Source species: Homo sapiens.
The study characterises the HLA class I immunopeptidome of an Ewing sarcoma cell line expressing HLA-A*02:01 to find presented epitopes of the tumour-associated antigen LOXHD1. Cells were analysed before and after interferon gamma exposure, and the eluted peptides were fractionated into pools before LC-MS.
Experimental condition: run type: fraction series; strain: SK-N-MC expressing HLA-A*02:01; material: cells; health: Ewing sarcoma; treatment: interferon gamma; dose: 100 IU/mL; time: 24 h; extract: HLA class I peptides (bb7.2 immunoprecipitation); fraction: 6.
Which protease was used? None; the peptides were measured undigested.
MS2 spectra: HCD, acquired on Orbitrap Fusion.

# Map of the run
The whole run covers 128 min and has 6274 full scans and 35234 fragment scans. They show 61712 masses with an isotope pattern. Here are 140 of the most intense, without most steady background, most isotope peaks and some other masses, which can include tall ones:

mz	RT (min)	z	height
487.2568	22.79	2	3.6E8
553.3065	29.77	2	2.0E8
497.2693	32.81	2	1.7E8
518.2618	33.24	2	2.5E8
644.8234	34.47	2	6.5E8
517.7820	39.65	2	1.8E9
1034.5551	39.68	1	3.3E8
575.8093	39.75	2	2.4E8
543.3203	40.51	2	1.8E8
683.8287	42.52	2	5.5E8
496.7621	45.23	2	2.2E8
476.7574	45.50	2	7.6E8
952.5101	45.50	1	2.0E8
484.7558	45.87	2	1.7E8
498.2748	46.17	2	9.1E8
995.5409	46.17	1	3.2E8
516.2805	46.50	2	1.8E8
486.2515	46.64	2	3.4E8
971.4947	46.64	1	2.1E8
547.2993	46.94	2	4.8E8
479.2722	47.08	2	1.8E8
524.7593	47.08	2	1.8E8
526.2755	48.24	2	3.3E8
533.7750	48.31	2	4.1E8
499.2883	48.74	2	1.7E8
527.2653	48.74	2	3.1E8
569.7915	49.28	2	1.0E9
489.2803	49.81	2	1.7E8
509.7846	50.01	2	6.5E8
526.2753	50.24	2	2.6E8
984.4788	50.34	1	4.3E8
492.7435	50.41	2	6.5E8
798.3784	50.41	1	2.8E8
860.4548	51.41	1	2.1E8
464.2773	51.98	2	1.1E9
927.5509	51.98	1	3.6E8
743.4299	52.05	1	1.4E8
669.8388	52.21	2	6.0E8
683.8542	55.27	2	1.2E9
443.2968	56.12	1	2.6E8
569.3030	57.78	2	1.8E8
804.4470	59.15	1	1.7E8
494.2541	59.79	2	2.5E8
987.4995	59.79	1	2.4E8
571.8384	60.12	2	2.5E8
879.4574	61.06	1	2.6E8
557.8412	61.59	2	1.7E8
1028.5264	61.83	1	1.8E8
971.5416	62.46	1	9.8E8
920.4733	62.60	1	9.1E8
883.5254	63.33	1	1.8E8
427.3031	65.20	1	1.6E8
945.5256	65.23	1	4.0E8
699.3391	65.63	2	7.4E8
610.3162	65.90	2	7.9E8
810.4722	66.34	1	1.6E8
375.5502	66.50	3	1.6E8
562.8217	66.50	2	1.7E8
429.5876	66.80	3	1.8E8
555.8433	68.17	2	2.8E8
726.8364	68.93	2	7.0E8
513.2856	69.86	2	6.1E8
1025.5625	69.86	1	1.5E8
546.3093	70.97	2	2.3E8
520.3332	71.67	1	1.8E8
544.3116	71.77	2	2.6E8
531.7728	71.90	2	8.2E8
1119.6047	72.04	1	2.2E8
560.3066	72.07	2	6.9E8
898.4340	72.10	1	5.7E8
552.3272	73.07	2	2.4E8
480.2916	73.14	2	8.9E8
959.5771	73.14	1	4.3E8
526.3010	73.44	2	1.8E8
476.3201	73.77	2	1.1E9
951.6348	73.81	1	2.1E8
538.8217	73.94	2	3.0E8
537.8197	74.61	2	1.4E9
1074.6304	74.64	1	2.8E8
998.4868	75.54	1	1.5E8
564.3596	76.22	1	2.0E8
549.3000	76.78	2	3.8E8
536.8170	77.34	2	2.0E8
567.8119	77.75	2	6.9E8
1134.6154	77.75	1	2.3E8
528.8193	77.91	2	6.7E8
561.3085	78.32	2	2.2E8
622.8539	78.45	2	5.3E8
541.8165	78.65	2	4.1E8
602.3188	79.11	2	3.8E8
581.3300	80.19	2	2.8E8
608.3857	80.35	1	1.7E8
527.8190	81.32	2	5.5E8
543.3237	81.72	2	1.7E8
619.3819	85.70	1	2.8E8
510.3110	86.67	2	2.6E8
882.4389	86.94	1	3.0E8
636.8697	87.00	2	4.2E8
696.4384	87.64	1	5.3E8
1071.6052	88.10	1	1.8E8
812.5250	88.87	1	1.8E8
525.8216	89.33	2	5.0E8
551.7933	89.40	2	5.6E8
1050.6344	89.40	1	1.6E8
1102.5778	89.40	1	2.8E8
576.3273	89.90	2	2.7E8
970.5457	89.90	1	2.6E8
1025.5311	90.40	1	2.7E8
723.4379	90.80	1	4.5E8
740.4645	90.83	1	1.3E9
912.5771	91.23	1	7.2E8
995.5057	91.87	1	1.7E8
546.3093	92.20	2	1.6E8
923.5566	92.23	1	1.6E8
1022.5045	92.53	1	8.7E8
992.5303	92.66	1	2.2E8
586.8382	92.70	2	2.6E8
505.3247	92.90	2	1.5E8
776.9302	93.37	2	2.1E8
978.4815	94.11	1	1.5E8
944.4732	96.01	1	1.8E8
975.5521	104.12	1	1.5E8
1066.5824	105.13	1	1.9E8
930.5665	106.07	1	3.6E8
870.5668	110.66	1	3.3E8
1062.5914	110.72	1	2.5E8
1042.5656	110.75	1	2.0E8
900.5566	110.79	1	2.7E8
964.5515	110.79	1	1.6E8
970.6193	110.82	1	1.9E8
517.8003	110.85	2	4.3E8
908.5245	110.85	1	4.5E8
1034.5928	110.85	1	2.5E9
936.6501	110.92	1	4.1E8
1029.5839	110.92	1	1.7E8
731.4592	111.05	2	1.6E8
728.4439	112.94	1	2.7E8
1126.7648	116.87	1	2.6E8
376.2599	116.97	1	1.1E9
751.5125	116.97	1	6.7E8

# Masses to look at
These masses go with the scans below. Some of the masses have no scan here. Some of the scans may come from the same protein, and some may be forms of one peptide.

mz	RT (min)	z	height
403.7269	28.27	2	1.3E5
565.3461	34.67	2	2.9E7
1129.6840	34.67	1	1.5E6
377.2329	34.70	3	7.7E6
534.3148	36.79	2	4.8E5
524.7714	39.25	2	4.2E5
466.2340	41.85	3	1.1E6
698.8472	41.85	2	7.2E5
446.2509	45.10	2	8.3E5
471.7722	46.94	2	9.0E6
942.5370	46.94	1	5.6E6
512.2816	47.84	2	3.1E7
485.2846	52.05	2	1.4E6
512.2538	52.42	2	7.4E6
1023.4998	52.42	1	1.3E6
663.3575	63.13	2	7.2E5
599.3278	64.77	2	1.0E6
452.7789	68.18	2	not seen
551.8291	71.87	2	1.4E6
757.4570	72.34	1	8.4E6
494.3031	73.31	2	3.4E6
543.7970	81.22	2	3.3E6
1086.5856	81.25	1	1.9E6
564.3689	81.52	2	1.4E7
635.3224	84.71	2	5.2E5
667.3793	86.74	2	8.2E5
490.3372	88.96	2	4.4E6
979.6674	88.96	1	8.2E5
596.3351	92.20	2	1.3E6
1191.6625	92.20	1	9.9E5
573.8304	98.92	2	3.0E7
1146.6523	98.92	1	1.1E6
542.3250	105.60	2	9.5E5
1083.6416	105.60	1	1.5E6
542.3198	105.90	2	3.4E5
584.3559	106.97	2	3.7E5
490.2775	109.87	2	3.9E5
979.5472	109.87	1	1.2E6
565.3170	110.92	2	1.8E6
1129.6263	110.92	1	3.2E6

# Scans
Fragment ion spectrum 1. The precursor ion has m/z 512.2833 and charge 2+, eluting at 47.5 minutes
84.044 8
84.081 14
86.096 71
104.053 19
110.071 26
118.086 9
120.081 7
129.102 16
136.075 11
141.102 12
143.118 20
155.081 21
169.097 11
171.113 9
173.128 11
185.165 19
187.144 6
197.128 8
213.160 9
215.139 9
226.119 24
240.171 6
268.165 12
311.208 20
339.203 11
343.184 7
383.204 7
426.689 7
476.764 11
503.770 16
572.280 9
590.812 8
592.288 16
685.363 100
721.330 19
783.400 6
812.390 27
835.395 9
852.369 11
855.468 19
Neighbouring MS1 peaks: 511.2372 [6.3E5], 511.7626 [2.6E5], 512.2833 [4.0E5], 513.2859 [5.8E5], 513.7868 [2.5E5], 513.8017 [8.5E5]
Labelled peaks: 685.36 [y6], 343.18 [y6++], 855.47 [y8 +GL], 476.76 [y9++ +P], 169.10 [b2 +AP], 226.12 [b3 +G], 339.20 [b4 +L], 141.10 [a2], 311.21 [a4], 503.77 [parent-NH3++], 143.12 [GL-CO internal], 155.08 [PG internal], 171.11 [GL internal], 268.17 [PGL internal], 84.04 [immonium E-H2O], 86.10 [immonium L/I]
Peptide: APGLPNGREL
Confidence: good, 85%

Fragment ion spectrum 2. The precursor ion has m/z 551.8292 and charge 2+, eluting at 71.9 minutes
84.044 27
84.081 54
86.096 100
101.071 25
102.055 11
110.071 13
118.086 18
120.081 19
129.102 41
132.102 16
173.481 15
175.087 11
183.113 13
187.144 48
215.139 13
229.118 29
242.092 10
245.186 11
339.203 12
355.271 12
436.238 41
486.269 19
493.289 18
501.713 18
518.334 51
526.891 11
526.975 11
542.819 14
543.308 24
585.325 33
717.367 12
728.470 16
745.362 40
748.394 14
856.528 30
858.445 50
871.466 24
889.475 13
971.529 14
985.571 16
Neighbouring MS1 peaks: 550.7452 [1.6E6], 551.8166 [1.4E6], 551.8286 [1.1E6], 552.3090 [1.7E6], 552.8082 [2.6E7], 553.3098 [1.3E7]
Labelled peaks: 118.09 [y1 +V], 585.33 [y5], 748.39 [y6 +Y], 355.27 [b3 +KLL], 518.33 [b4 +Y], 728.47 [b6 +PL], 856.53 [b7 +Q], 985.57 [b8 +E], 493.29 [b8++], 229.12 [y2-H2O], 542.82 [parent-H2O++], 339.20 [PLQ internal], 84.04 [immonium E-H2O], 84.08 [immonium K-NH3], 86.10 [immonium L/I], 101.07 [immonium Q], 102.06 [immonium E]
Peptide: KLLYPLQEV
Confidence: firm, 99%

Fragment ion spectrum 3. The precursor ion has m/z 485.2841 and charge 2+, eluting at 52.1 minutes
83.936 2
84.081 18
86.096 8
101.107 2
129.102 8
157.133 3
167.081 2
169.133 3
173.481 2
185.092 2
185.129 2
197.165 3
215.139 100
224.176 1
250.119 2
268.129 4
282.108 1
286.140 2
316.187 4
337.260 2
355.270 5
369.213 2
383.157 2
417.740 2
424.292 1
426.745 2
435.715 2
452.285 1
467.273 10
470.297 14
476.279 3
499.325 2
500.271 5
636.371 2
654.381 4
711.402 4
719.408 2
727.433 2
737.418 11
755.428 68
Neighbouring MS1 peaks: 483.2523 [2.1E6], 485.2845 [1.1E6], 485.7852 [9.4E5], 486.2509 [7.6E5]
Labelled peaks: 215.14 [y2 +PV], 316.19 [y3 +T], 500.27 [y5 +PS], 355.27 [b3 +KLL], 470.30 [b4 +D], 654.38 [b6 +PS], 755.43 [b7 +T], 426.75 [b8++ +P], 224.18 [b2-H2O], 337.26 [b3-H2O], 452.29 [b4-H2O], 636.37 [b6-H2O], 737.42 [b7-H2O], 369.21 [b7-H2O++], 417.74 [b8-H2O++], 101.11 [a1], 727.43 [a7], 476.28 [parent-H2O++], 167.08 [PS-H2O internal], 185.09 [PS internal], 268.13 [PST-H2O internal], 286.14 [PST internal], 84.08 [immonium K-NH3], 86.10 [immonium L/I]
Peptide: KLLDPSTPV
Confidence: firm, 99%

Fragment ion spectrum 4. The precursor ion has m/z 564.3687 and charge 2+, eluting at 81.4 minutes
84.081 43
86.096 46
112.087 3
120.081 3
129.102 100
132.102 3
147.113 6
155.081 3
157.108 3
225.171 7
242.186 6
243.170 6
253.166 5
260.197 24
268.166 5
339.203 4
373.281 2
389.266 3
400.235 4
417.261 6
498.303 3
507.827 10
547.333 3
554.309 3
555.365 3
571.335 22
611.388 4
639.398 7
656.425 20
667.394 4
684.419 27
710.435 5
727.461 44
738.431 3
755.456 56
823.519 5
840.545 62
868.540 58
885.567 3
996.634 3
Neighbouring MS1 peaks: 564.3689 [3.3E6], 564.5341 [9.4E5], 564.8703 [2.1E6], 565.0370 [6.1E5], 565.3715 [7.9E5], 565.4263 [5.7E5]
Labelled peaks: 132.10 [y1 +I], 260.20 [y2 +K], 373.28 [y3 +I], 417.26 [b3 +RLF], 571.34 [b5 +PG], 684.42 [b6 +L], 755.46 [b7 +A], 868.54 [b8 +I], 996.63 [b9 +K], 242.19 [y2-H2O], 243.17 [y2-NH3], 253.17 [b2-NH3], 400.24 [b3-NH3], 554.31 [b5-NH3], 667.39 [b6-NH3], 738.43 [b7-NH3], 389.27 [a3], 656.43 [a6], 727.46 [a7], 840.55 [a8], 555.37 [parent-H2O++], 155.08 [PG internal], 268.17 [PGL internal], 339.20 [PGLA internal], 84.08 [immonium K-NH3], 86.10 [immonium L/I], 112.09 [immonium R-NH3], 120.08 [immonium F]
Peptide: RLFPGLAIKI
Confidence: firm, 99%

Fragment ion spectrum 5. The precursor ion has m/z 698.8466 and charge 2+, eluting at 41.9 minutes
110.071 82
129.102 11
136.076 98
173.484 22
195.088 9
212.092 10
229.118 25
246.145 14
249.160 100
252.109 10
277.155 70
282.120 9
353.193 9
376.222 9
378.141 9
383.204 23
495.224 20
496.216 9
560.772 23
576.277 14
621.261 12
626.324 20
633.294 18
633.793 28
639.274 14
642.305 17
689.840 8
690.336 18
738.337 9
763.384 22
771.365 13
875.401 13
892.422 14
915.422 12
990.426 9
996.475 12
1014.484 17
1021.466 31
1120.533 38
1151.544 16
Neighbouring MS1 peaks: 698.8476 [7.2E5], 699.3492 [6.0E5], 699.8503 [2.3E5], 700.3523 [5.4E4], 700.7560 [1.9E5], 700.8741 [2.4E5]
Labelled peaks: 246.15 [y2 +NL], 383.20 [y3 +H], 626.32 [y6 +GSV], 763.38 [y7 +H], 892.42 [y8 +E], 1021.47 [y9 +E], 1120.53 [y10 +V], 560.77 [y10++], 277.16 [b2 +YL], 376.22 [b3 +V], 771.37 [b6 +EEH], 915.42 [b8 +GS], 1014.48 [b9 +V], 1151.54 [b10 +H], 576.28 [b10++], 633.29 [b11++ +N], 229.12 [y2-NH3], 875.40 [y8-NH3], 996.48 [b9-H2O], 249.16 [a2], 689.84 [parent-H2O++], 690.34 [parent-NH3++], 195.09 [HG internal], 252.11 [HN internal], 282.12 [HGS internal], 110.07 [immonium H], 136.08 [immonium Y]
Peptide: YLVEEHGSVHNL
Confidence: firm, 99%

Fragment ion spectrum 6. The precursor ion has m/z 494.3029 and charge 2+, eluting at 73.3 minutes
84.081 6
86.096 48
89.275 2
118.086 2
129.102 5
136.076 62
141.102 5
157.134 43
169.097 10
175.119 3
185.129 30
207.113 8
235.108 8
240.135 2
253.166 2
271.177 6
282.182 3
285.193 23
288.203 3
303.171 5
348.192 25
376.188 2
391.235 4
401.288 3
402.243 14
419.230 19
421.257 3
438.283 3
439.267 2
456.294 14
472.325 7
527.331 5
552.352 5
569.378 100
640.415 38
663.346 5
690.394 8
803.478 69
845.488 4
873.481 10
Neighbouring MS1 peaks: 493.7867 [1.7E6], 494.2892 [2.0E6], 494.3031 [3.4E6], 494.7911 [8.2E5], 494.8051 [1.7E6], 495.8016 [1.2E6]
Labelled peaks: 288.20 [y2 +RL], 401.29 [y3 +L], 472.33 [y4 +A], 569.38 [y5 +P], 285.19 [y5++], 640.42 [y6 +A], 803.48 [y7 +Y], 402.24 [y7++], 185.13 [b2 +AL], 348.19 [b3 +Y], 419.23 [b4 +A], 271.18 [y2-NH3], 552.35 [y5-NH3], 157.13 [a2], 391.24 [a4], 141.10 [AP-CO internal], 169.10 [AP internal], 207.11 [YA-CO internal], 235.11 [YA internal], 240.14 [APA internal], 282.18 [PAL internal], 438.28 [PALR internal], 86.10 [immonium L/I], 136.08 [immonium Y]
Peptide: ALYAPALRL
Confidence: firm, 99%

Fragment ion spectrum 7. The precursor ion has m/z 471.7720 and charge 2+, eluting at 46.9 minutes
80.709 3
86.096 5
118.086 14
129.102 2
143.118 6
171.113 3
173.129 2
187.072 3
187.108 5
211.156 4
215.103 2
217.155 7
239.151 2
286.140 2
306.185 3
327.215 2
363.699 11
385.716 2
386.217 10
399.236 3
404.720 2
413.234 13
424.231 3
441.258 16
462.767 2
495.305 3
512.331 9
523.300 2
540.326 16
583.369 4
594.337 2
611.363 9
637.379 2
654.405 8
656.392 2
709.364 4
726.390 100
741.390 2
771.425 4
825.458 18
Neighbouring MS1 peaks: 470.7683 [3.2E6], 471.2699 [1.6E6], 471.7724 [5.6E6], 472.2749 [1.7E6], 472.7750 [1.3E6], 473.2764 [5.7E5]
Labelled peaks: 118.09 [y1 +V], 217.16 [y2 +V], 327.22 [b3 +RVA], 441.26 [b4 +N], 540.33 [b5 +V], 611.36 [b6 +A], 306.19 [b6++], 726.39 [b7 +D], 363.70 [b7++], 825.46 [b8 +V], 413.23 [b8++], 239.15 [b2-NH3], 424.23 [b4-NH3], 523.30 [b5-NH3], 594.34 [b6-NH3], 709.36 [b7-NH3], 404.72 [b8-NH3++], 512.33 [a5], 583.37 [a6], 462.77 [parent-H2O++], 143.12 [VA-CO internal], 171.11 [VA internal], 187.07 [AD internal], 187.11 [DV-CO internal], 215.10 [DV internal], 286.14 [VAD internal]
Peptide: RVANVADVV
Confidence: firm, 99%

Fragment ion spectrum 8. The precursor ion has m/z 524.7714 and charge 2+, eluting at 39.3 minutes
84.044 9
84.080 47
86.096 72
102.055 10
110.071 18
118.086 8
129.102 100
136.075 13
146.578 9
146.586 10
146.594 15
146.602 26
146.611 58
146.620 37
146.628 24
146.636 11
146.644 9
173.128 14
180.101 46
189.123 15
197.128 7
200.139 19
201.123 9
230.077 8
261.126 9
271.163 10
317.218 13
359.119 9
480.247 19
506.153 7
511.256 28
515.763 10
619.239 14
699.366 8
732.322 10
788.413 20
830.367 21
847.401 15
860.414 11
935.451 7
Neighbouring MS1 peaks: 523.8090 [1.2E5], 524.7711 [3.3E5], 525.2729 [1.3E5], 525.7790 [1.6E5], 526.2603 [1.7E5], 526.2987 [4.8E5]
Labelled peaks: 189.12 [y2 +VA], 317.22 [y3 +K], 788.41 [y7], 935.45 [y8 +M[Oxidation]], 261.13 [b2 +LM[Oxidation]], 619.24 [b5 +DNE], 732.32 [b6 +I], 860.41 [b7 +K], 480.25 [b8++ +V], 197.13 [b2-CH4SO], 515.76 [parent-H2O++], 359.12 [DNE internal], 506.15 [M[Oxidation]DNE internal], 84.04 [immonium E-H2O], 84.08 [immonium K-NH3], 86.10 [immonium L/I], 102.06 [immonium E]
Peptide: LM[Oxidation]DNEIKVA
Confidence: firm, 99%

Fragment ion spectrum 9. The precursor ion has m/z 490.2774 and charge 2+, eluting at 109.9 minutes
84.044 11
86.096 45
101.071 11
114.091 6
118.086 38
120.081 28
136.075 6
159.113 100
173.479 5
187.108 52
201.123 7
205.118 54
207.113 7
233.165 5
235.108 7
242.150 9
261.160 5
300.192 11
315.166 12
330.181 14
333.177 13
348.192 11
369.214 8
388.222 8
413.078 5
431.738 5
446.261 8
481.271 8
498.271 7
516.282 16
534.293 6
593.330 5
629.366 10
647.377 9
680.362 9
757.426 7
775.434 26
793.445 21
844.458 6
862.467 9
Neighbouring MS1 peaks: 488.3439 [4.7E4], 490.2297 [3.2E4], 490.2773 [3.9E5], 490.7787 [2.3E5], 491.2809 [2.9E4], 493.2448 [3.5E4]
Labelled peaks: 118.09 [y1 +V], 205.12 [y2 +S], 333.18 [y3 +Q], 446.26 [y4 +L], 593.33 [y5 +F], 680.36 [y6 +S], 793.45 [y7 +L], 187.11 [b2 +SV], 300.19 [b3 +L], 534.29 [b5 +SF], 647.38 [b6 +L], 775.43 [b7 +Q], 862.47 [b8 +S], 315.17 [y3-H2O], 369.21 [b4-H2O], 516.28 [b5-H2O], 629.37 [b6-H2O], 757.43 [b7-H2O], 844.46 [b8-H2O], 159.11 [a2], 481.27 [parent-H2O++], 201.12 [LS internal], 207.11 [SF-CO internal], 233.17 [FL-CO internal], 235.11 [SF internal], 242.15 [LQ internal], 261.16 [FL internal], 330.18 [LSF-H2O internal], 348.19 [LSF internal], 84.04 [immonium Q-NH3], 86.10 [immonium L/I], 101.07 [immonium Q], 120.08 [immonium F]
Peptide: SVLSFLQSV
Confidence: firm, 99%

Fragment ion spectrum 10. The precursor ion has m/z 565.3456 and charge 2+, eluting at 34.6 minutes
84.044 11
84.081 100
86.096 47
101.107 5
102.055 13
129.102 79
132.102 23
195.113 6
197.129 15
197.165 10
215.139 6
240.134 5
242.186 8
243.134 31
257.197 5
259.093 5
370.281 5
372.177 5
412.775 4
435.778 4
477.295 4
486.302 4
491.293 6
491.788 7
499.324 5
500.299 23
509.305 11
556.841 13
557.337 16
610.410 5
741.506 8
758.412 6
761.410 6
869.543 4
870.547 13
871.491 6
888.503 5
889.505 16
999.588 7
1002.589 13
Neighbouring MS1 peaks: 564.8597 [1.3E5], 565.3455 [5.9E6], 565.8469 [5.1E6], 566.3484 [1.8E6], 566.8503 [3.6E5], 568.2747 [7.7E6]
Labelled peaks: 132.10 [y1 +L], 888.50 [y7], 242.19 [b2 +KL], 370.28 [b3 +K], 869.54 [b7], 243.13 [y2-H2O], 372.18 [y3-H2O], 101.11 [a1], 499.32 [LKKE internal], 84.04 [immonium E-H2O], 84.08 [immonium K-NH3], 86.10 [immonium L/I], 102.06 [immonium E]
Peptide: KLKKEIEEL
Confidence: firm, 98%

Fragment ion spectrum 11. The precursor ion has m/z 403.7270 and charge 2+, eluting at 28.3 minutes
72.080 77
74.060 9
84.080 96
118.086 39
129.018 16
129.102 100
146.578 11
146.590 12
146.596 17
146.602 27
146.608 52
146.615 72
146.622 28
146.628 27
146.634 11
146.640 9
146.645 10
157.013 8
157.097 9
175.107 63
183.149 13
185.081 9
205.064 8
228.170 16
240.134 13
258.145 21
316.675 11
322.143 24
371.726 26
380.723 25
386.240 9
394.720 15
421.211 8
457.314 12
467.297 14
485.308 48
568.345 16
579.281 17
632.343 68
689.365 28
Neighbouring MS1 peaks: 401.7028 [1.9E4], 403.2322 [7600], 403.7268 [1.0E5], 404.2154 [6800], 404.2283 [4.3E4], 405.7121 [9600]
Labelled peaks: 118.09 [y1 +V], 175.11 [y2 +G], 322.14 [y3 +M[Oxidation]], 421.21 [y4 +V], 579.28 [y6 +GT], 228.17 [b2 +KV], 386.24 [b4 +GT], 485.31 [b5 +V], 632.34 [b6 +M[Oxidation]], 316.68 [b6++], 689.37 [b7 +G], 157.10 [y2-H2O], 258.15 [y3-CH4SO], 467.30 [b5-H2O], 568.35 [b6-CH4SO], 457.31 [a5], 371.73 [parent-CH4SO++], 394.72 [parent-H2O++], 72.08 [immonium V], 74.06 [immonium T], 84.08 [immonium K-NH3]
Peptide: KVGTVM[Oxidation]GV
Confidence: firm, 99%

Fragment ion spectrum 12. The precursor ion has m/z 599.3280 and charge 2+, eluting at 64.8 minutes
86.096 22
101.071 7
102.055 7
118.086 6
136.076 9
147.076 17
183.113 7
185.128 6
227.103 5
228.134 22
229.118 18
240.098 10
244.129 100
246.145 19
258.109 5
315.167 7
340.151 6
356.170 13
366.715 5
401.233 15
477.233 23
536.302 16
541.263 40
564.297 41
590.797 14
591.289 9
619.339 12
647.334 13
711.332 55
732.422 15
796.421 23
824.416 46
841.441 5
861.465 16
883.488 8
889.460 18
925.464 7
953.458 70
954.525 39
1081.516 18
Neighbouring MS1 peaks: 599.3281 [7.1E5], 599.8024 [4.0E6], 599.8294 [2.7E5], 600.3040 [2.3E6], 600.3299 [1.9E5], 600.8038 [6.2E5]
Labelled peaks: 147.08 [y1 +Q], 244.13 [y2 +P], 315.17 [y3 +A], 185.13 [b2 +AL], 883.49 [b8], 954.53 [b9 +A], 227.10 [y2-NH3], 86.10 [immonium L/I], 101.07 [immonium Q]
Peptide: ALITQQDLAPQ
Confidence: good, 90%
Probably mixed in: RMLYM[Oxidation]IEQV [z=2] - 118.09 [y1], 246.15 [y2], 401.23 [b3], 564.30 [b4], 711.33 [b5], 824.42 [b6], 953.46 [b7], 1081.52 [b8]

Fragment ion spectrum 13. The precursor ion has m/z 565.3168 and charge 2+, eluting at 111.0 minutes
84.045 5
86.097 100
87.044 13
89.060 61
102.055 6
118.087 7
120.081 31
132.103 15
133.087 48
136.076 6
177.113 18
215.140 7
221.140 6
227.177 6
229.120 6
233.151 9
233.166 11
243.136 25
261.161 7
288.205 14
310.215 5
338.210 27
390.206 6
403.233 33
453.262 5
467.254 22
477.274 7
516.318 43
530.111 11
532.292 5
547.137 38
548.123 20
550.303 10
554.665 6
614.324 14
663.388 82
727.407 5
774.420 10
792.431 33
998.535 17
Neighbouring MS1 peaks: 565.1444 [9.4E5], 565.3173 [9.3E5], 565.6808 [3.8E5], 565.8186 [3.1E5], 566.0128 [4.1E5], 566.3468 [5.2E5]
Labelled peaks: 132.10 [y1 +L], 288.21 [y2 +R], 403.23 [y3 +D], 516.32 [y4 +L], 663.39 [y5 +F], 792.43 [y6 +E], 453.26 [y7++ +L], 338.21 [b3 +[Gln->pyro-Glu]-QLL], 467.25 [b4 +E], 614.32 [b5 +F], 727.41 [b6 +L], 998.54 [b8 +DR], 774.42 [y6-H2O], 84.05 [a1], 310.22 [a3], 215.14 [LE-CO internal], 227.18 [LL internal], 229.12 [LD internal], 233.17 [FL-CO internal], 243.14 [LE internal], 261.16 [FL internal], 390.21 [LEF internal], 532.29 [FLDR internal], 86.10 [immonium L/I], 102.06 [immonium E], 120.08 [immonium F]
Peptide: [Gln->pyro-Glu]-QLLEFLDRL
Confidence: firm, 99%

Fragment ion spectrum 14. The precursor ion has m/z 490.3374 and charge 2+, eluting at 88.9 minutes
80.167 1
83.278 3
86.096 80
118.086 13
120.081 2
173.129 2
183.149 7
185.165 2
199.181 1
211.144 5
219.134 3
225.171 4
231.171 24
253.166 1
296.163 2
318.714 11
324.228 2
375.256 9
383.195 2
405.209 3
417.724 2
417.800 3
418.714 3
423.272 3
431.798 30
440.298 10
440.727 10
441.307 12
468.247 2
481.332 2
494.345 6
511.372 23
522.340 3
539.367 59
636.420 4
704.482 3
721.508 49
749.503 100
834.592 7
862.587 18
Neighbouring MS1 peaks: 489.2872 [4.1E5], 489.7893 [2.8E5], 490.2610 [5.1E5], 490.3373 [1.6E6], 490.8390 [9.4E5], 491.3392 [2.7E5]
Labelled peaks: 118.09 [y1 +V], 231.17 [y2 +I], 441.31 [y4 +PI], 440.30 [b4], 539.37 [b5 +V], 636.42 [b6 +P], 318.71 [b6++], 749.50 [b7 +I], 375.26 [b7++], 862.59 [b8 +I], 431.80 [b8++], 253.17 [b2-NH3], 423.27 [b4-NH3], 522.34 [b5-NH3], 511.37 [a5], 721.51 [a7], 834.59 [a8], 481.33 [parent-H2O++], 183.15 [PI-CO internal], 211.14 [PI internal], 324.23 [PII internal], 86.10 [immonium L/I]
Peptide: RLLGVPIIV
Confidence: firm, 99%

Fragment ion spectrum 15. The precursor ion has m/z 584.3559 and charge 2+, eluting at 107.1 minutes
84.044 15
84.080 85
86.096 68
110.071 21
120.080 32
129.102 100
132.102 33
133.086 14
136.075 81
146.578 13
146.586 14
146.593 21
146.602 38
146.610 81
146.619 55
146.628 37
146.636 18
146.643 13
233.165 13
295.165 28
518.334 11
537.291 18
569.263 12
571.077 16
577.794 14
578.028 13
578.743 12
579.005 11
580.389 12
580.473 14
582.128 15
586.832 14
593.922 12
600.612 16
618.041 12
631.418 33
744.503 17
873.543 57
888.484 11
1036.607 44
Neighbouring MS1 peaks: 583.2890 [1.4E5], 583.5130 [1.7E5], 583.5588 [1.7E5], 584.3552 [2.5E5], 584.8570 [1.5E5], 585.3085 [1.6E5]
Labelled peaks: 132.10 [y1 +L], 295.17 [y2 +Y], 537.29 [y4 +LE], 518.33 [b4], 631.42 [b5 +I], 744.50 [b6 +L], 873.54 [b7 +E], 1036.61 [b8 +Y], 84.04 [immonium E-H2O], 84.08 [immonium K-NH3], 86.10 [immonium L/I], 136.08 [immonium Y]
Peptide: KLYLILEYL
Confidence: firm, 99%

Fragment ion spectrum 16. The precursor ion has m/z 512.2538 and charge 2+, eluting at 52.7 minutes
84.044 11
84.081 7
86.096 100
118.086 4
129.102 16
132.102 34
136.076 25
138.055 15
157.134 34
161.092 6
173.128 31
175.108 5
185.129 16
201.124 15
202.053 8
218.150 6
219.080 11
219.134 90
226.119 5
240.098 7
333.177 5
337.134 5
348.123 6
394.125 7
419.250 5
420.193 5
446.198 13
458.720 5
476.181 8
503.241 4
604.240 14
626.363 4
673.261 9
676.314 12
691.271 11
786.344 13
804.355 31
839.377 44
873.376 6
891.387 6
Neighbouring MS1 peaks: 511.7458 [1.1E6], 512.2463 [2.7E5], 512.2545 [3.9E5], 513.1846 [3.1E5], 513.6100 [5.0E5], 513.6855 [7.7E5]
Labelled peaks: 218.15 [y2 +KA], 333.18 [y3 +D], 676.31 [y6 +DDI], 839.38 [y7 +Y], 420.19 [y7++], 185.13 [b2 +AL], 201.12 [y2-NH3], 458.72 [b8-H2O++], 157.13 [a2], 394.13 [YDD internal], 84.08 [immonium K-NH3], 86.10 [immonium L/I], 136.08 [immonium Y]
Peptide: ALYDDIDKA
Confidence: firm, 99%
Probably mixed in: AM[Oxidation]EQQSISI [z=2] - 132.10 [y1], 219.08 [b2], 219.13 [y2], 348.12 [b3], 419.25 [y4], 476.18 [b4], 604.24 [b5], 691.27 [b6], 804.36 [b7], 891.39 [b8]

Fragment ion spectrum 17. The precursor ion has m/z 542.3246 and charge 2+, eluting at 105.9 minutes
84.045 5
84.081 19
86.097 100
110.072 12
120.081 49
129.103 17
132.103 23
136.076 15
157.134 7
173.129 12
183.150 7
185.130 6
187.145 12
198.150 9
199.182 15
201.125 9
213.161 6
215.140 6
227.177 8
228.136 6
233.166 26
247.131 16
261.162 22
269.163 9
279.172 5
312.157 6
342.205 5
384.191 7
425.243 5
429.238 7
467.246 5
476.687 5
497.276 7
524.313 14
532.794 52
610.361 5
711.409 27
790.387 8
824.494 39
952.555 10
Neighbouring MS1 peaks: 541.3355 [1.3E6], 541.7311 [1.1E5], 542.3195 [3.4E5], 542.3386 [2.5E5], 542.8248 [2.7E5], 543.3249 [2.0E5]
Labelled peaks: 132.10 [y1 +L], 247.13 [y2 +D], 213.16 [b2 +VL], 952.56 [b9], 342.21 [y3-H2O], 86.10 [immonium L/I]
Peptide: VLLNINGIDL
Confidence: good, 90%

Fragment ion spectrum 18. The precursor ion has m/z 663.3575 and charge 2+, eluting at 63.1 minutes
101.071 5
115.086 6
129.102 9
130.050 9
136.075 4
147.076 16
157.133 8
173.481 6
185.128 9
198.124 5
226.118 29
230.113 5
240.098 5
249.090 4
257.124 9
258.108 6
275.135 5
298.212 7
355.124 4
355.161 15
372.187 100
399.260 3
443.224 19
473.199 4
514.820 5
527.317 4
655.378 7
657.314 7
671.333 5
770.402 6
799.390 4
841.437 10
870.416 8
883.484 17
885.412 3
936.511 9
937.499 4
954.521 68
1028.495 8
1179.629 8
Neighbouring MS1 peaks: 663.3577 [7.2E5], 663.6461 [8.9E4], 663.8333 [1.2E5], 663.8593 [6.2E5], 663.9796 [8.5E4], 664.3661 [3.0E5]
Against scan 12, this peptide measures about 128.06 Da heavier. The peaks in common include scan 12's b2, b8, b9 and y1. Moved by the same mass: that scan's y2 to 372.19 (y3 here), y3 to 443.22 (y4 here).
Labelled peaks: 147.08 [y1 +Q], 275.14 [y2 +Q], 372.19 [y3 +P], 443.22 [y4 +A], 671.33 [y6 +DL], 799.39 [y7 +Q], 1028.50 [y9 +TQ], 185.13 [b2 +AL], 298.21 [b3 +I], 399.26 [b4 +T], 527.32 [b5 +Q], 655.38 [b6 +Q], 770.40 [b7 +D], 883.48 [b8 +L], 954.52 [b9 +A], 1179.63 [b11 +PQ], 130.05 [y1-NH3], 257.12 [y2-H2O], 258.11 [y2-NH3], 355.16 [y3-NH3], 936.51 [b9-H2O], 937.50 [b9-NH3], 157.13 [a2], 198.12 [PQ-CO internal], 226.12 [PQ internal], 230.11 [TQ internal], 473.20 [TQQD internal], 101.07 [immonium Q]
Peptide: ALITQQDLAPQQ
Confidence: firm, 99%

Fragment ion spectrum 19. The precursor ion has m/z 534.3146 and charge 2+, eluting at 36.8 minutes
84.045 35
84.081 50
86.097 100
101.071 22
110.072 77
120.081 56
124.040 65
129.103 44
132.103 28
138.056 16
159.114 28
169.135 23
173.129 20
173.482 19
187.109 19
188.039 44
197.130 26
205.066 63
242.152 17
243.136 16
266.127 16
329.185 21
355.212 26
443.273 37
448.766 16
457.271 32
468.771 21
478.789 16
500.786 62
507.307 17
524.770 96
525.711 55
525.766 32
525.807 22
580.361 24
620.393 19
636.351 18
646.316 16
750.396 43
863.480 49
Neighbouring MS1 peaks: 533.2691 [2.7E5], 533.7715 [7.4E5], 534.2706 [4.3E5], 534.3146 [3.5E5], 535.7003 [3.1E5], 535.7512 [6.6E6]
Labelled peaks: 132.10 [y1 +L], 507.31 [b4], 620.39 [b5 +I], 468.77 [b8++ +TSQ], 242.15 [y2-H2O], 243.14 [y2-NH3], 329.19 [y3-H2O], 525.81 [parent-NH3++], 84.05 [immonium Q-NH3], 84.08 [immonium K-NH3], 86.10 [immonium L/I], 101.07 [immonium Q], 110.07 [immonium H]
Peptide: KLHQITSQL
Confidence: good, 90%

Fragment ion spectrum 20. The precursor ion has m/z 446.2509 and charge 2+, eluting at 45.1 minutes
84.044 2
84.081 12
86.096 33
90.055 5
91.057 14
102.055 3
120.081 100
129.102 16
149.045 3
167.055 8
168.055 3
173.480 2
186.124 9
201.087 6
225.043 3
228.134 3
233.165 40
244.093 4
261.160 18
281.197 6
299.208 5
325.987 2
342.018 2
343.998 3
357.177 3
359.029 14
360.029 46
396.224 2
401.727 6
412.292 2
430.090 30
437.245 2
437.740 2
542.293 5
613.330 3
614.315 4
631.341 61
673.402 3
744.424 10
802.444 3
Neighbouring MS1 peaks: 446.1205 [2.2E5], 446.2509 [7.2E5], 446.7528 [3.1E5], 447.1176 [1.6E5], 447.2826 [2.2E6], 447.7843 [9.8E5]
Labelled peaks: 90.06 [y1 +A], 631.34 [y6], 744.42 [y7 +L], 261.16 [b2 +FL], 673.40 [b6], 802.44 [b7 +E], 401.73 [b7++], 201.09 [y2-H2O], 613.33 [y6-H2O], 614.32 [y6-NH3], 233.17 [a2], 437.25 [parent-H2O++], 437.74 [parent-NH3++], 186.12 [GK internal], 228.13 [LN internal], 244.09 [NE internal], 299.21 [LGK internal], 357.18 [LNE internal], 412.29 [LGKL internal], 84.04 [immonium E-H2O], 84.08 [immonium K-NH3], 86.10 [immonium L/I], 102.06 [immonium E], 120.08 [immonium F]
Peptide: FLGKLNEA
Confidence: fair, 75%

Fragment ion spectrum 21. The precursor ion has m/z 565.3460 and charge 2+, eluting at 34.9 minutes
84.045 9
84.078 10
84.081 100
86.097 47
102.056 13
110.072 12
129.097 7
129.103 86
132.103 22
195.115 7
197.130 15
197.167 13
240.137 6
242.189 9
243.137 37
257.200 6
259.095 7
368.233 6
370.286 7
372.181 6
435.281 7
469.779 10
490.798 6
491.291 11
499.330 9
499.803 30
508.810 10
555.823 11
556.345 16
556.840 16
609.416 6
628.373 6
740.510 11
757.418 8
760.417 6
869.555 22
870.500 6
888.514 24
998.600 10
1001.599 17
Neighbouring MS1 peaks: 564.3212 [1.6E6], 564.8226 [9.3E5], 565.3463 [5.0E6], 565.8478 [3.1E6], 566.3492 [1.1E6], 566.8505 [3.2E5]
Same precursor as scan 10 and at about the same time. Shared peaks include scan 10's b2, b3, b7, y1 and y7.
Labelled peaks: 132.10 [y1 +L], 760.42 [y6], 888.51 [y7 +K], 1001.60 [y8 +L], 242.19 [b2 +KL], 370.29 [b3 +K], 740.51 [b6 +KEI], 869.56 [b7 +E], 435.28 [b7++], 998.60 [b8 +E], 499.80 [b8++], 243.14 [y2-H2O], 372.18 [y3-H2O], 870.50 [y7-H2O], 609.42 [b5-H2O], 490.80 [b8-H2O++], 491.29 [b8-NH3++], 556.35 [parent-H2O++], 556.84 [parent-NH3++], 257.20 [KK internal], 259.10 [EE internal], 499.33 [LKKE internal], 84.05 [immonium E-H2O], 84.08 [immonium K-NH3], 86.10 [immonium L/I], 102.06 [immonium E]
Peptide: KLKKEIEEL
Confidence: firm, 99%

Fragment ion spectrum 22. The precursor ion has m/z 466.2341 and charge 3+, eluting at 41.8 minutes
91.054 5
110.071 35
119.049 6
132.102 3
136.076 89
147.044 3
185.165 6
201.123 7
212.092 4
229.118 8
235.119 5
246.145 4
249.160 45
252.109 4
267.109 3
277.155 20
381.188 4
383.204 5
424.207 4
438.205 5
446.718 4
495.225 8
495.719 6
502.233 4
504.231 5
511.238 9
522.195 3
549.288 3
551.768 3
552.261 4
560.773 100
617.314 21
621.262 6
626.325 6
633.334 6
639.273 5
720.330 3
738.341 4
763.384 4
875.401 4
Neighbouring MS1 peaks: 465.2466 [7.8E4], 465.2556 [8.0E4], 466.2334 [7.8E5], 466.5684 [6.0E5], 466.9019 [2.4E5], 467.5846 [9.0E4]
The same neutral mass as scan 5, in a different charge state and at about the same time. Shared peaks include that scan's b2, y2, y3, y6, y7 and y10++.
Labelled peaks: 132.10 [y1 +L], 246.15 [y2 +N], 383.20 [y3 +H], 626.33 [y6 +GSV], 763.38 [y7 +H], 446.72 [y8++ +E], 511.24 [y9++ +E], 560.77 [y10++ +V], 617.31 [y11++ +L], 277.16 [b2 +YL], 229.12 [y2-NH3], 875.40 [y8-NH3], 438.21 [y8-NH3++], 502.23 [y9-H2O++], 551.77 [y10-H2O++], 552.26 [y10-NH3++], 249.16 [a2], 252.11 [HN internal], 267.11 [EH internal], 381.19 [HGSV internal], 110.07 [immonium H], 136.08 [immonium Y]
Peptide: YLVEEHGSVHNL
Confidence: firm, 99%

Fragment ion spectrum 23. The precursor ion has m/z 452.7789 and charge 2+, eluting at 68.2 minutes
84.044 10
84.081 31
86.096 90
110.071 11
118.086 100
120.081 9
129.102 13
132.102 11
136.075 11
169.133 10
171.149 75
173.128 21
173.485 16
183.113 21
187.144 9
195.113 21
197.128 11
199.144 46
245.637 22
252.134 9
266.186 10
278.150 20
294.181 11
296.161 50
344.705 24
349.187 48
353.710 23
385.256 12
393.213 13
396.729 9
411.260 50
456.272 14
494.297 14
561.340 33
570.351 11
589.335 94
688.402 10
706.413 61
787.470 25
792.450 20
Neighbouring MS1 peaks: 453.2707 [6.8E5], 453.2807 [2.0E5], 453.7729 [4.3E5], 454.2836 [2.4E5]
Labelled peaks: 118.09 [y1 +V], 411.26 [y4 +PPV], 706.41 [y7 +PPT], 199.14 [b2 +VV], 494.30 [b5 +PPT], 688.40 [b7 +PP], 787.47 [b8 +V], 171.15 [a2], 278.15 [PPT-H2O internal], 294.18 [VPP internal], 296.16 [PPT internal], 393.21 [PPTP internal], 589.34 [PPTPPV internal]
Peptide: VVPPTPPVV
Confidence: firm, 98%

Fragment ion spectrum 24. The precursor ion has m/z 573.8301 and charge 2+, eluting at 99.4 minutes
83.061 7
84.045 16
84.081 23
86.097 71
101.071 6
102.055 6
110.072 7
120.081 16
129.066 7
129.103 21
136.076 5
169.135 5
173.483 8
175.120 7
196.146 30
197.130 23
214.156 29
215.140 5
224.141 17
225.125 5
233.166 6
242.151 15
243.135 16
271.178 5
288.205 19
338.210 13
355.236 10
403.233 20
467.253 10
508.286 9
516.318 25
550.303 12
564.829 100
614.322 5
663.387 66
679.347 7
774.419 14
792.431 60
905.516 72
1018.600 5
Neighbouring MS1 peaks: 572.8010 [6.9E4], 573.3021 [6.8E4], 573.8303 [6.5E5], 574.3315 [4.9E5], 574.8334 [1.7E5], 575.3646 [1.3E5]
Relative to scan 13, the neutral mass is about 17.03 Da heavier. Shared peaks include scan 13's y2, y3, y4, y5 and y6. Moved by the same mass: that scan's b3 to 355.24.
Labelled peaks: 288.21 [y2 +RL], 403.23 [y3 +D], 516.32 [y4 +L], 663.39 [y5 +F], 792.43 [y6 +E], 905.52 [y7 +L], 1018.60 [y8 +L], 242.15 [b2 +QL], 355.24 [b3 +L], 508.29 [b8++], 271.18 [y2-NH3], 774.42 [y6-H2O], 224.14 [b2-H2O], 225.13 [b2-NH3], 338.21 [b3-NH3], 467.25 [b4-NH3], 614.32 [b5-NH3], 101.07 [a1], 214.16 [a2], 564.83 [parent-H2O++], 215.14 [LE-CO internal], 243.14 [LE internal], 84.05 [immonium E-H2O], 86.10 [immonium L/I], 102.06 [immonium E], 120.08 [immonium F]
Peptide: QLLEFLDRL
Confidence: firm, 99%

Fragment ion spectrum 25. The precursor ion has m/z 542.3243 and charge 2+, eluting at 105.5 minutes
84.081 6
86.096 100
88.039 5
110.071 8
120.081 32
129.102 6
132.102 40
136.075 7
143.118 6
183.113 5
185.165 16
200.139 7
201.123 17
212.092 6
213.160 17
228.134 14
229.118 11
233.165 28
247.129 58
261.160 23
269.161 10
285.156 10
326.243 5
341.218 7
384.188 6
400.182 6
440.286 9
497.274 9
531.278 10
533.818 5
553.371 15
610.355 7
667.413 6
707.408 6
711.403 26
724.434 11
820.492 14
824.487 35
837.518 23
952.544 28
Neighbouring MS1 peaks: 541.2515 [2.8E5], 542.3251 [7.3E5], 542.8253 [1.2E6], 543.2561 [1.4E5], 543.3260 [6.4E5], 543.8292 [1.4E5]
The same precursor as scan 17 and at about the same time. Recurring here: that scan's b2, b9, y1 and y2.
Labelled peaks: 132.10 [y1 +L], 247.13 [y2 +D], 531.28 [y5 +NGI], 213.16 [b2 +VL], 326.24 [b3 +L], 440.29 [b4 +N], 553.37 [b5 +I], 667.41 [b6 +N], 724.43 [b7 +G], 837.52 [b8 +I], 952.54 [b9 +D], 229.12 [y2-H2O], 707.41 [b7-NH3], 820.49 [b8-NH3], 185.17 [a2], 200.14 [LN-CO internal], 228.13 [LN internal], 285.16 [ING internal], 341.22 [LLN internal], 400.18 [NGID internal], 86.10 [immonium L/I], 88.04 [immonium D]
Peptide: VLLNINGIDL
Confidence: firm, 99%
Probably mixed in: FLITILDHL [z=2] - 261.16 [b2], 269.16 [y2], 384.19 [y3], 497.27 [y4], 610.36 [y5], 711.40 [y6], 824.49 [y7]

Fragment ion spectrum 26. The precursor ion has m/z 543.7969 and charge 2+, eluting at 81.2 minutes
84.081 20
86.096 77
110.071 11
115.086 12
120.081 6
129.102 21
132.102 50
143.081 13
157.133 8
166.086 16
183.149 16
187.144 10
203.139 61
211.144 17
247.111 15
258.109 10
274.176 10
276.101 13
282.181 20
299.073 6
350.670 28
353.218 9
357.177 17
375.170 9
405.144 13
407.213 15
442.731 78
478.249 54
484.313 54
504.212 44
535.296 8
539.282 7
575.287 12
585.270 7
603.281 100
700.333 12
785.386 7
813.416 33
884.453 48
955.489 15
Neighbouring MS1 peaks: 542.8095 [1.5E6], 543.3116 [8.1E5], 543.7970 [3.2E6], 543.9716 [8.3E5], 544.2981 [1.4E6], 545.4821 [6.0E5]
Labelled peaks: 132.10 [y1 +L], 203.14 [y2 +A], 274.18 [y3 +A], 484.31 [y5 +PL], 247.11 [b2 +VM[Oxidation]], 375.17 [b3 +Q], 504.21 [b4 +E], 603.28 [b5 +V], 700.33 [b6 +P], 813.42 [b7 +L], 884.45 [b8 +A], 955.49 [b9 +A], 539.28 [b5-CH4SO], 585.27 [b5-H2O], 575.29 [a5], 115.09 [AA-CO internal], 143.08 [AA internal], 183.15 [PL-CO internal], 211.14 [PL internal], 258.11 [QE internal], 276.10 [M[Oxidation]Q internal], 282.18 [PLA internal], 353.22 [PLAA internal], 357.18 [QEV internal], 405.14 [M[Oxidation]QE internal], 86.10 [immonium L/I]
Peptide: VM[Oxidation]QEVPLAAL
Confidence: firm, 99%

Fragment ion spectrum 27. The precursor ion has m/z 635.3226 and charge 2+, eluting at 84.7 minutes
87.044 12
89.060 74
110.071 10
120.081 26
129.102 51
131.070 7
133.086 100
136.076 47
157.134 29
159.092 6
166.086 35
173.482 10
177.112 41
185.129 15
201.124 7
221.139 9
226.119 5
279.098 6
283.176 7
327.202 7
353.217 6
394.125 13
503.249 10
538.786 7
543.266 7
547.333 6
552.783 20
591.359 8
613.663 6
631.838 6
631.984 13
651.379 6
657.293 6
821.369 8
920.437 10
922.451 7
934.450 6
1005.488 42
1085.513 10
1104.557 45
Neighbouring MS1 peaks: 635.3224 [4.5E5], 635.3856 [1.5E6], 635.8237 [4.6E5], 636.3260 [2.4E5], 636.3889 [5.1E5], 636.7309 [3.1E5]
Against scan 16, this peptide measures about 246.14 Da heavier. The peaks in common include that scan's b2. Shifted by that mass, divided by the ion's charge: that scan's y6 to 922.45 (y8 here), y7 to 1085.51 (y9 here), y7++ to 543.27 (y9++ here).
Labelled peaks: 166.09 [y1 +F], 922.45 [y8], 1085.51 [y9 +Y], 543.27 [y9++], 185.13 [b2 +AL], 934.45 [b8], 1005.49 [b9 +A], 503.25 [b9++], 1104.56 [b10 +V], 552.78 [b10++], 157.13 [a2], 394.13 [YDD internal], 120.08 [immonium F], 136.08 [immonium Y]
Peptide: ALYDDIDKAVF
Confidence: firm, 99%

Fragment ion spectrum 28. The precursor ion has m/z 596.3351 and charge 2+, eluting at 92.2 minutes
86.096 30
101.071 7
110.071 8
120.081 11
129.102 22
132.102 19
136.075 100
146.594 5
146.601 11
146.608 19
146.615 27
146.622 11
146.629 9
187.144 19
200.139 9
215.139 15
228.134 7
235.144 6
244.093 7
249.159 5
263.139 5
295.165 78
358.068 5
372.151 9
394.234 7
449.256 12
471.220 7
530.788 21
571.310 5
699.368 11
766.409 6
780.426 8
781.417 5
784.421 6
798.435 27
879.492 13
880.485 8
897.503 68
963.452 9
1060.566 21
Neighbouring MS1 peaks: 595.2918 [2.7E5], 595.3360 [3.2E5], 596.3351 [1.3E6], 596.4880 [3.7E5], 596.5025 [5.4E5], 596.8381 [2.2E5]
Labelled peaks: 132.10 [y1 +I], 295.17 [y2 +Y], 394.23 [y3 +V], 215.14 [b2 +TL], 571.31 [b5 +IDQ], 699.37 [b6 +Q], 798.44 [b7 +V], 897.50 [b8 +V], 1060.57 [b9 +Y], 780.43 [b7-H2O], 879.49 [b8-H2O], 880.49 [b8-NH3], 187.14 [a2], 200.14 [QV-CO internal], 228.13 [QV internal], 235.14 [VY-CO internal], 244.09 [DQ internal], 263.14 [VY internal], 372.15 [DQQ internal], 471.22 [DQQV internal], 86.10 [immonium L/I], 101.07 [immonium Q], 136.08 [immonium Y]
Peptide: TLIDQQVVYI
Confidence: firm, 99%

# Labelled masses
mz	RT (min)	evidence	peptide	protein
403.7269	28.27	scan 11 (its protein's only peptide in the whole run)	KVGTVM[Oxidation]GV	ZCCHC14 (rests on one peptide)
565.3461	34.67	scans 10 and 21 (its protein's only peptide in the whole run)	KLKKEIEEL	AIMP1 (rests on one peptide)
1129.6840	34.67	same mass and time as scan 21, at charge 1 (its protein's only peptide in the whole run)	KLKKEIEEL	AIMP1 (rests on one peptide)
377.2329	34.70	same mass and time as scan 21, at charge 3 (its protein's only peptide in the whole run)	KLKKEIEEL	AIMP1 (rests on one peptide)
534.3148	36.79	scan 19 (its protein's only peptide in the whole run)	KLHQITSQL	ZNF536 (rests on one peptide)
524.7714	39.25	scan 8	LM[Oxidation]DNEIKVA	TNFRSF10B
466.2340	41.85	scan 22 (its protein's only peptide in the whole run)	YLVEEHGSVHNL	MUS81 (rests on one peptide)
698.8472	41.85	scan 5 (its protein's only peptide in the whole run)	YLVEEHGSVHNL	MUS81 (rests on one peptide)
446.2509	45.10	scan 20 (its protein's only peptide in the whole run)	FLGKLNEA (uncertain)	RPAP3, if the peptide is right (rests on one peptide)
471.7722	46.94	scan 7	RVANVADVV	DHX8
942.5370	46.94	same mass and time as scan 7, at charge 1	RVANVADVV	DHX8
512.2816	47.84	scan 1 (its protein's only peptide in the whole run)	APGLPNGREL	ERCC5 (rests on one peptide)
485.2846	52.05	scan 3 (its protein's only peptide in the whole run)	KLLDPSTPV	DCAF16 (rests on one peptide)
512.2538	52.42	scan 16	ALYDDIDKA	TIGD6
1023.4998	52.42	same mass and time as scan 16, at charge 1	ALYDDIDKA	TIGD6
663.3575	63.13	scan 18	ALITQQDLAPQQ	TNFRSF10B
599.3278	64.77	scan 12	ALITQQDLAPQ	TNFRSF10B
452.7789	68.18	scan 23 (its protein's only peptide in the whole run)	VVPPTPPVV	BRD3 (rests on one peptide)
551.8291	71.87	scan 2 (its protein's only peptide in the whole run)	KLLYPLQEV	GTPBP8 (rests on one peptide)
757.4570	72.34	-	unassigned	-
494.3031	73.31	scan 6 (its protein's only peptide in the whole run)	ALYAPALRL	LINC02693 (rests on one peptide)
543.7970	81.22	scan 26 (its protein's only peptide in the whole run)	VM[Oxidation]QEVPLAAL	HMGCL (rests on one peptide)
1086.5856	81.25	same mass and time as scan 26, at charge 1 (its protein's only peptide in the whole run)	VM[Oxidation]QEVPLAAL	HMGCL (rests on one peptide)
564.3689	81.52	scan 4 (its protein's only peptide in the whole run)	RLFPGLAIKI	KIF2C (rests on one peptide)
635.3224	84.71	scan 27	ALYDDIDKAVF	TIGD6
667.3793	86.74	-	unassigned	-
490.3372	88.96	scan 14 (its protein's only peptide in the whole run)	RLLGVPIIV	RBM23 (rests on one peptide)
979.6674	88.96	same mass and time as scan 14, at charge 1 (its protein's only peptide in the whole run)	RLLGVPIIV	RBM23 (rests on one peptide)
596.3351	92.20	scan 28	TLIDQQVVYI	DHX8
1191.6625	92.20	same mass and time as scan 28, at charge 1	TLIDQQVVYI	DHX8
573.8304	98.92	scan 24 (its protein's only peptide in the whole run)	QLLEFLDRL	TTC5 (rests on one peptide)
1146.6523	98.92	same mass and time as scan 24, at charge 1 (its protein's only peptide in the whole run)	QLLEFLDRL	TTC5 (rests on one peptide)
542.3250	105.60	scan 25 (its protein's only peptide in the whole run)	VLLNINGIDL	LNX2 (rests on one peptide)
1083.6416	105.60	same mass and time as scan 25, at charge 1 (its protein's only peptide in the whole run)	VLLNINGIDL	LNX2 (rests on one peptide)
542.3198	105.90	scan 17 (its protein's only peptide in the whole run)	VLLNINGIDL	LNX2 (rests on one peptide)
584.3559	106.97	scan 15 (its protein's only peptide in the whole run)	KLYLILEYL	RPS6KB1 (rests on one peptide)
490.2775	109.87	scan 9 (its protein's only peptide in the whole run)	SVLSFLQSV	UTS2B (rests on one peptide)
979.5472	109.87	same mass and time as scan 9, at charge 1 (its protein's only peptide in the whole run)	SVLSFLQSV	UTS2B (rests on one peptide)
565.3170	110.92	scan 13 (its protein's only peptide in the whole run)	[Gln->pyro-Glu]-QLLEFLDRL	TTC5 (rests on one peptide)
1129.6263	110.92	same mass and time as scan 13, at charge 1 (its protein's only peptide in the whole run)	[Gln->pyro-Glu]-QLLEFLDRL	TTC5 (rests on one peptide)

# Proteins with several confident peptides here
- Scans 7 and 28: 2 peptides of ATP-dependent RNA helicase DHX8 (DHX8, Q14562). These scans cover residues 305-313 and 1126-1135 of its 1220 residues.
- Scans 8, 12 and 18: 3 peptides of Tumor necrosis factor receptor superfamily member 10B (TNFRSF10B, O14763). These scans cover residues 54-65 and 363-371 of its 440 residues.
- Scans 16 and 27: 2 peptides of Tigger transposable element-derived protein 6 (TIGD6, Q17RP2). These scans cover residues 73-83 of its 521 residues.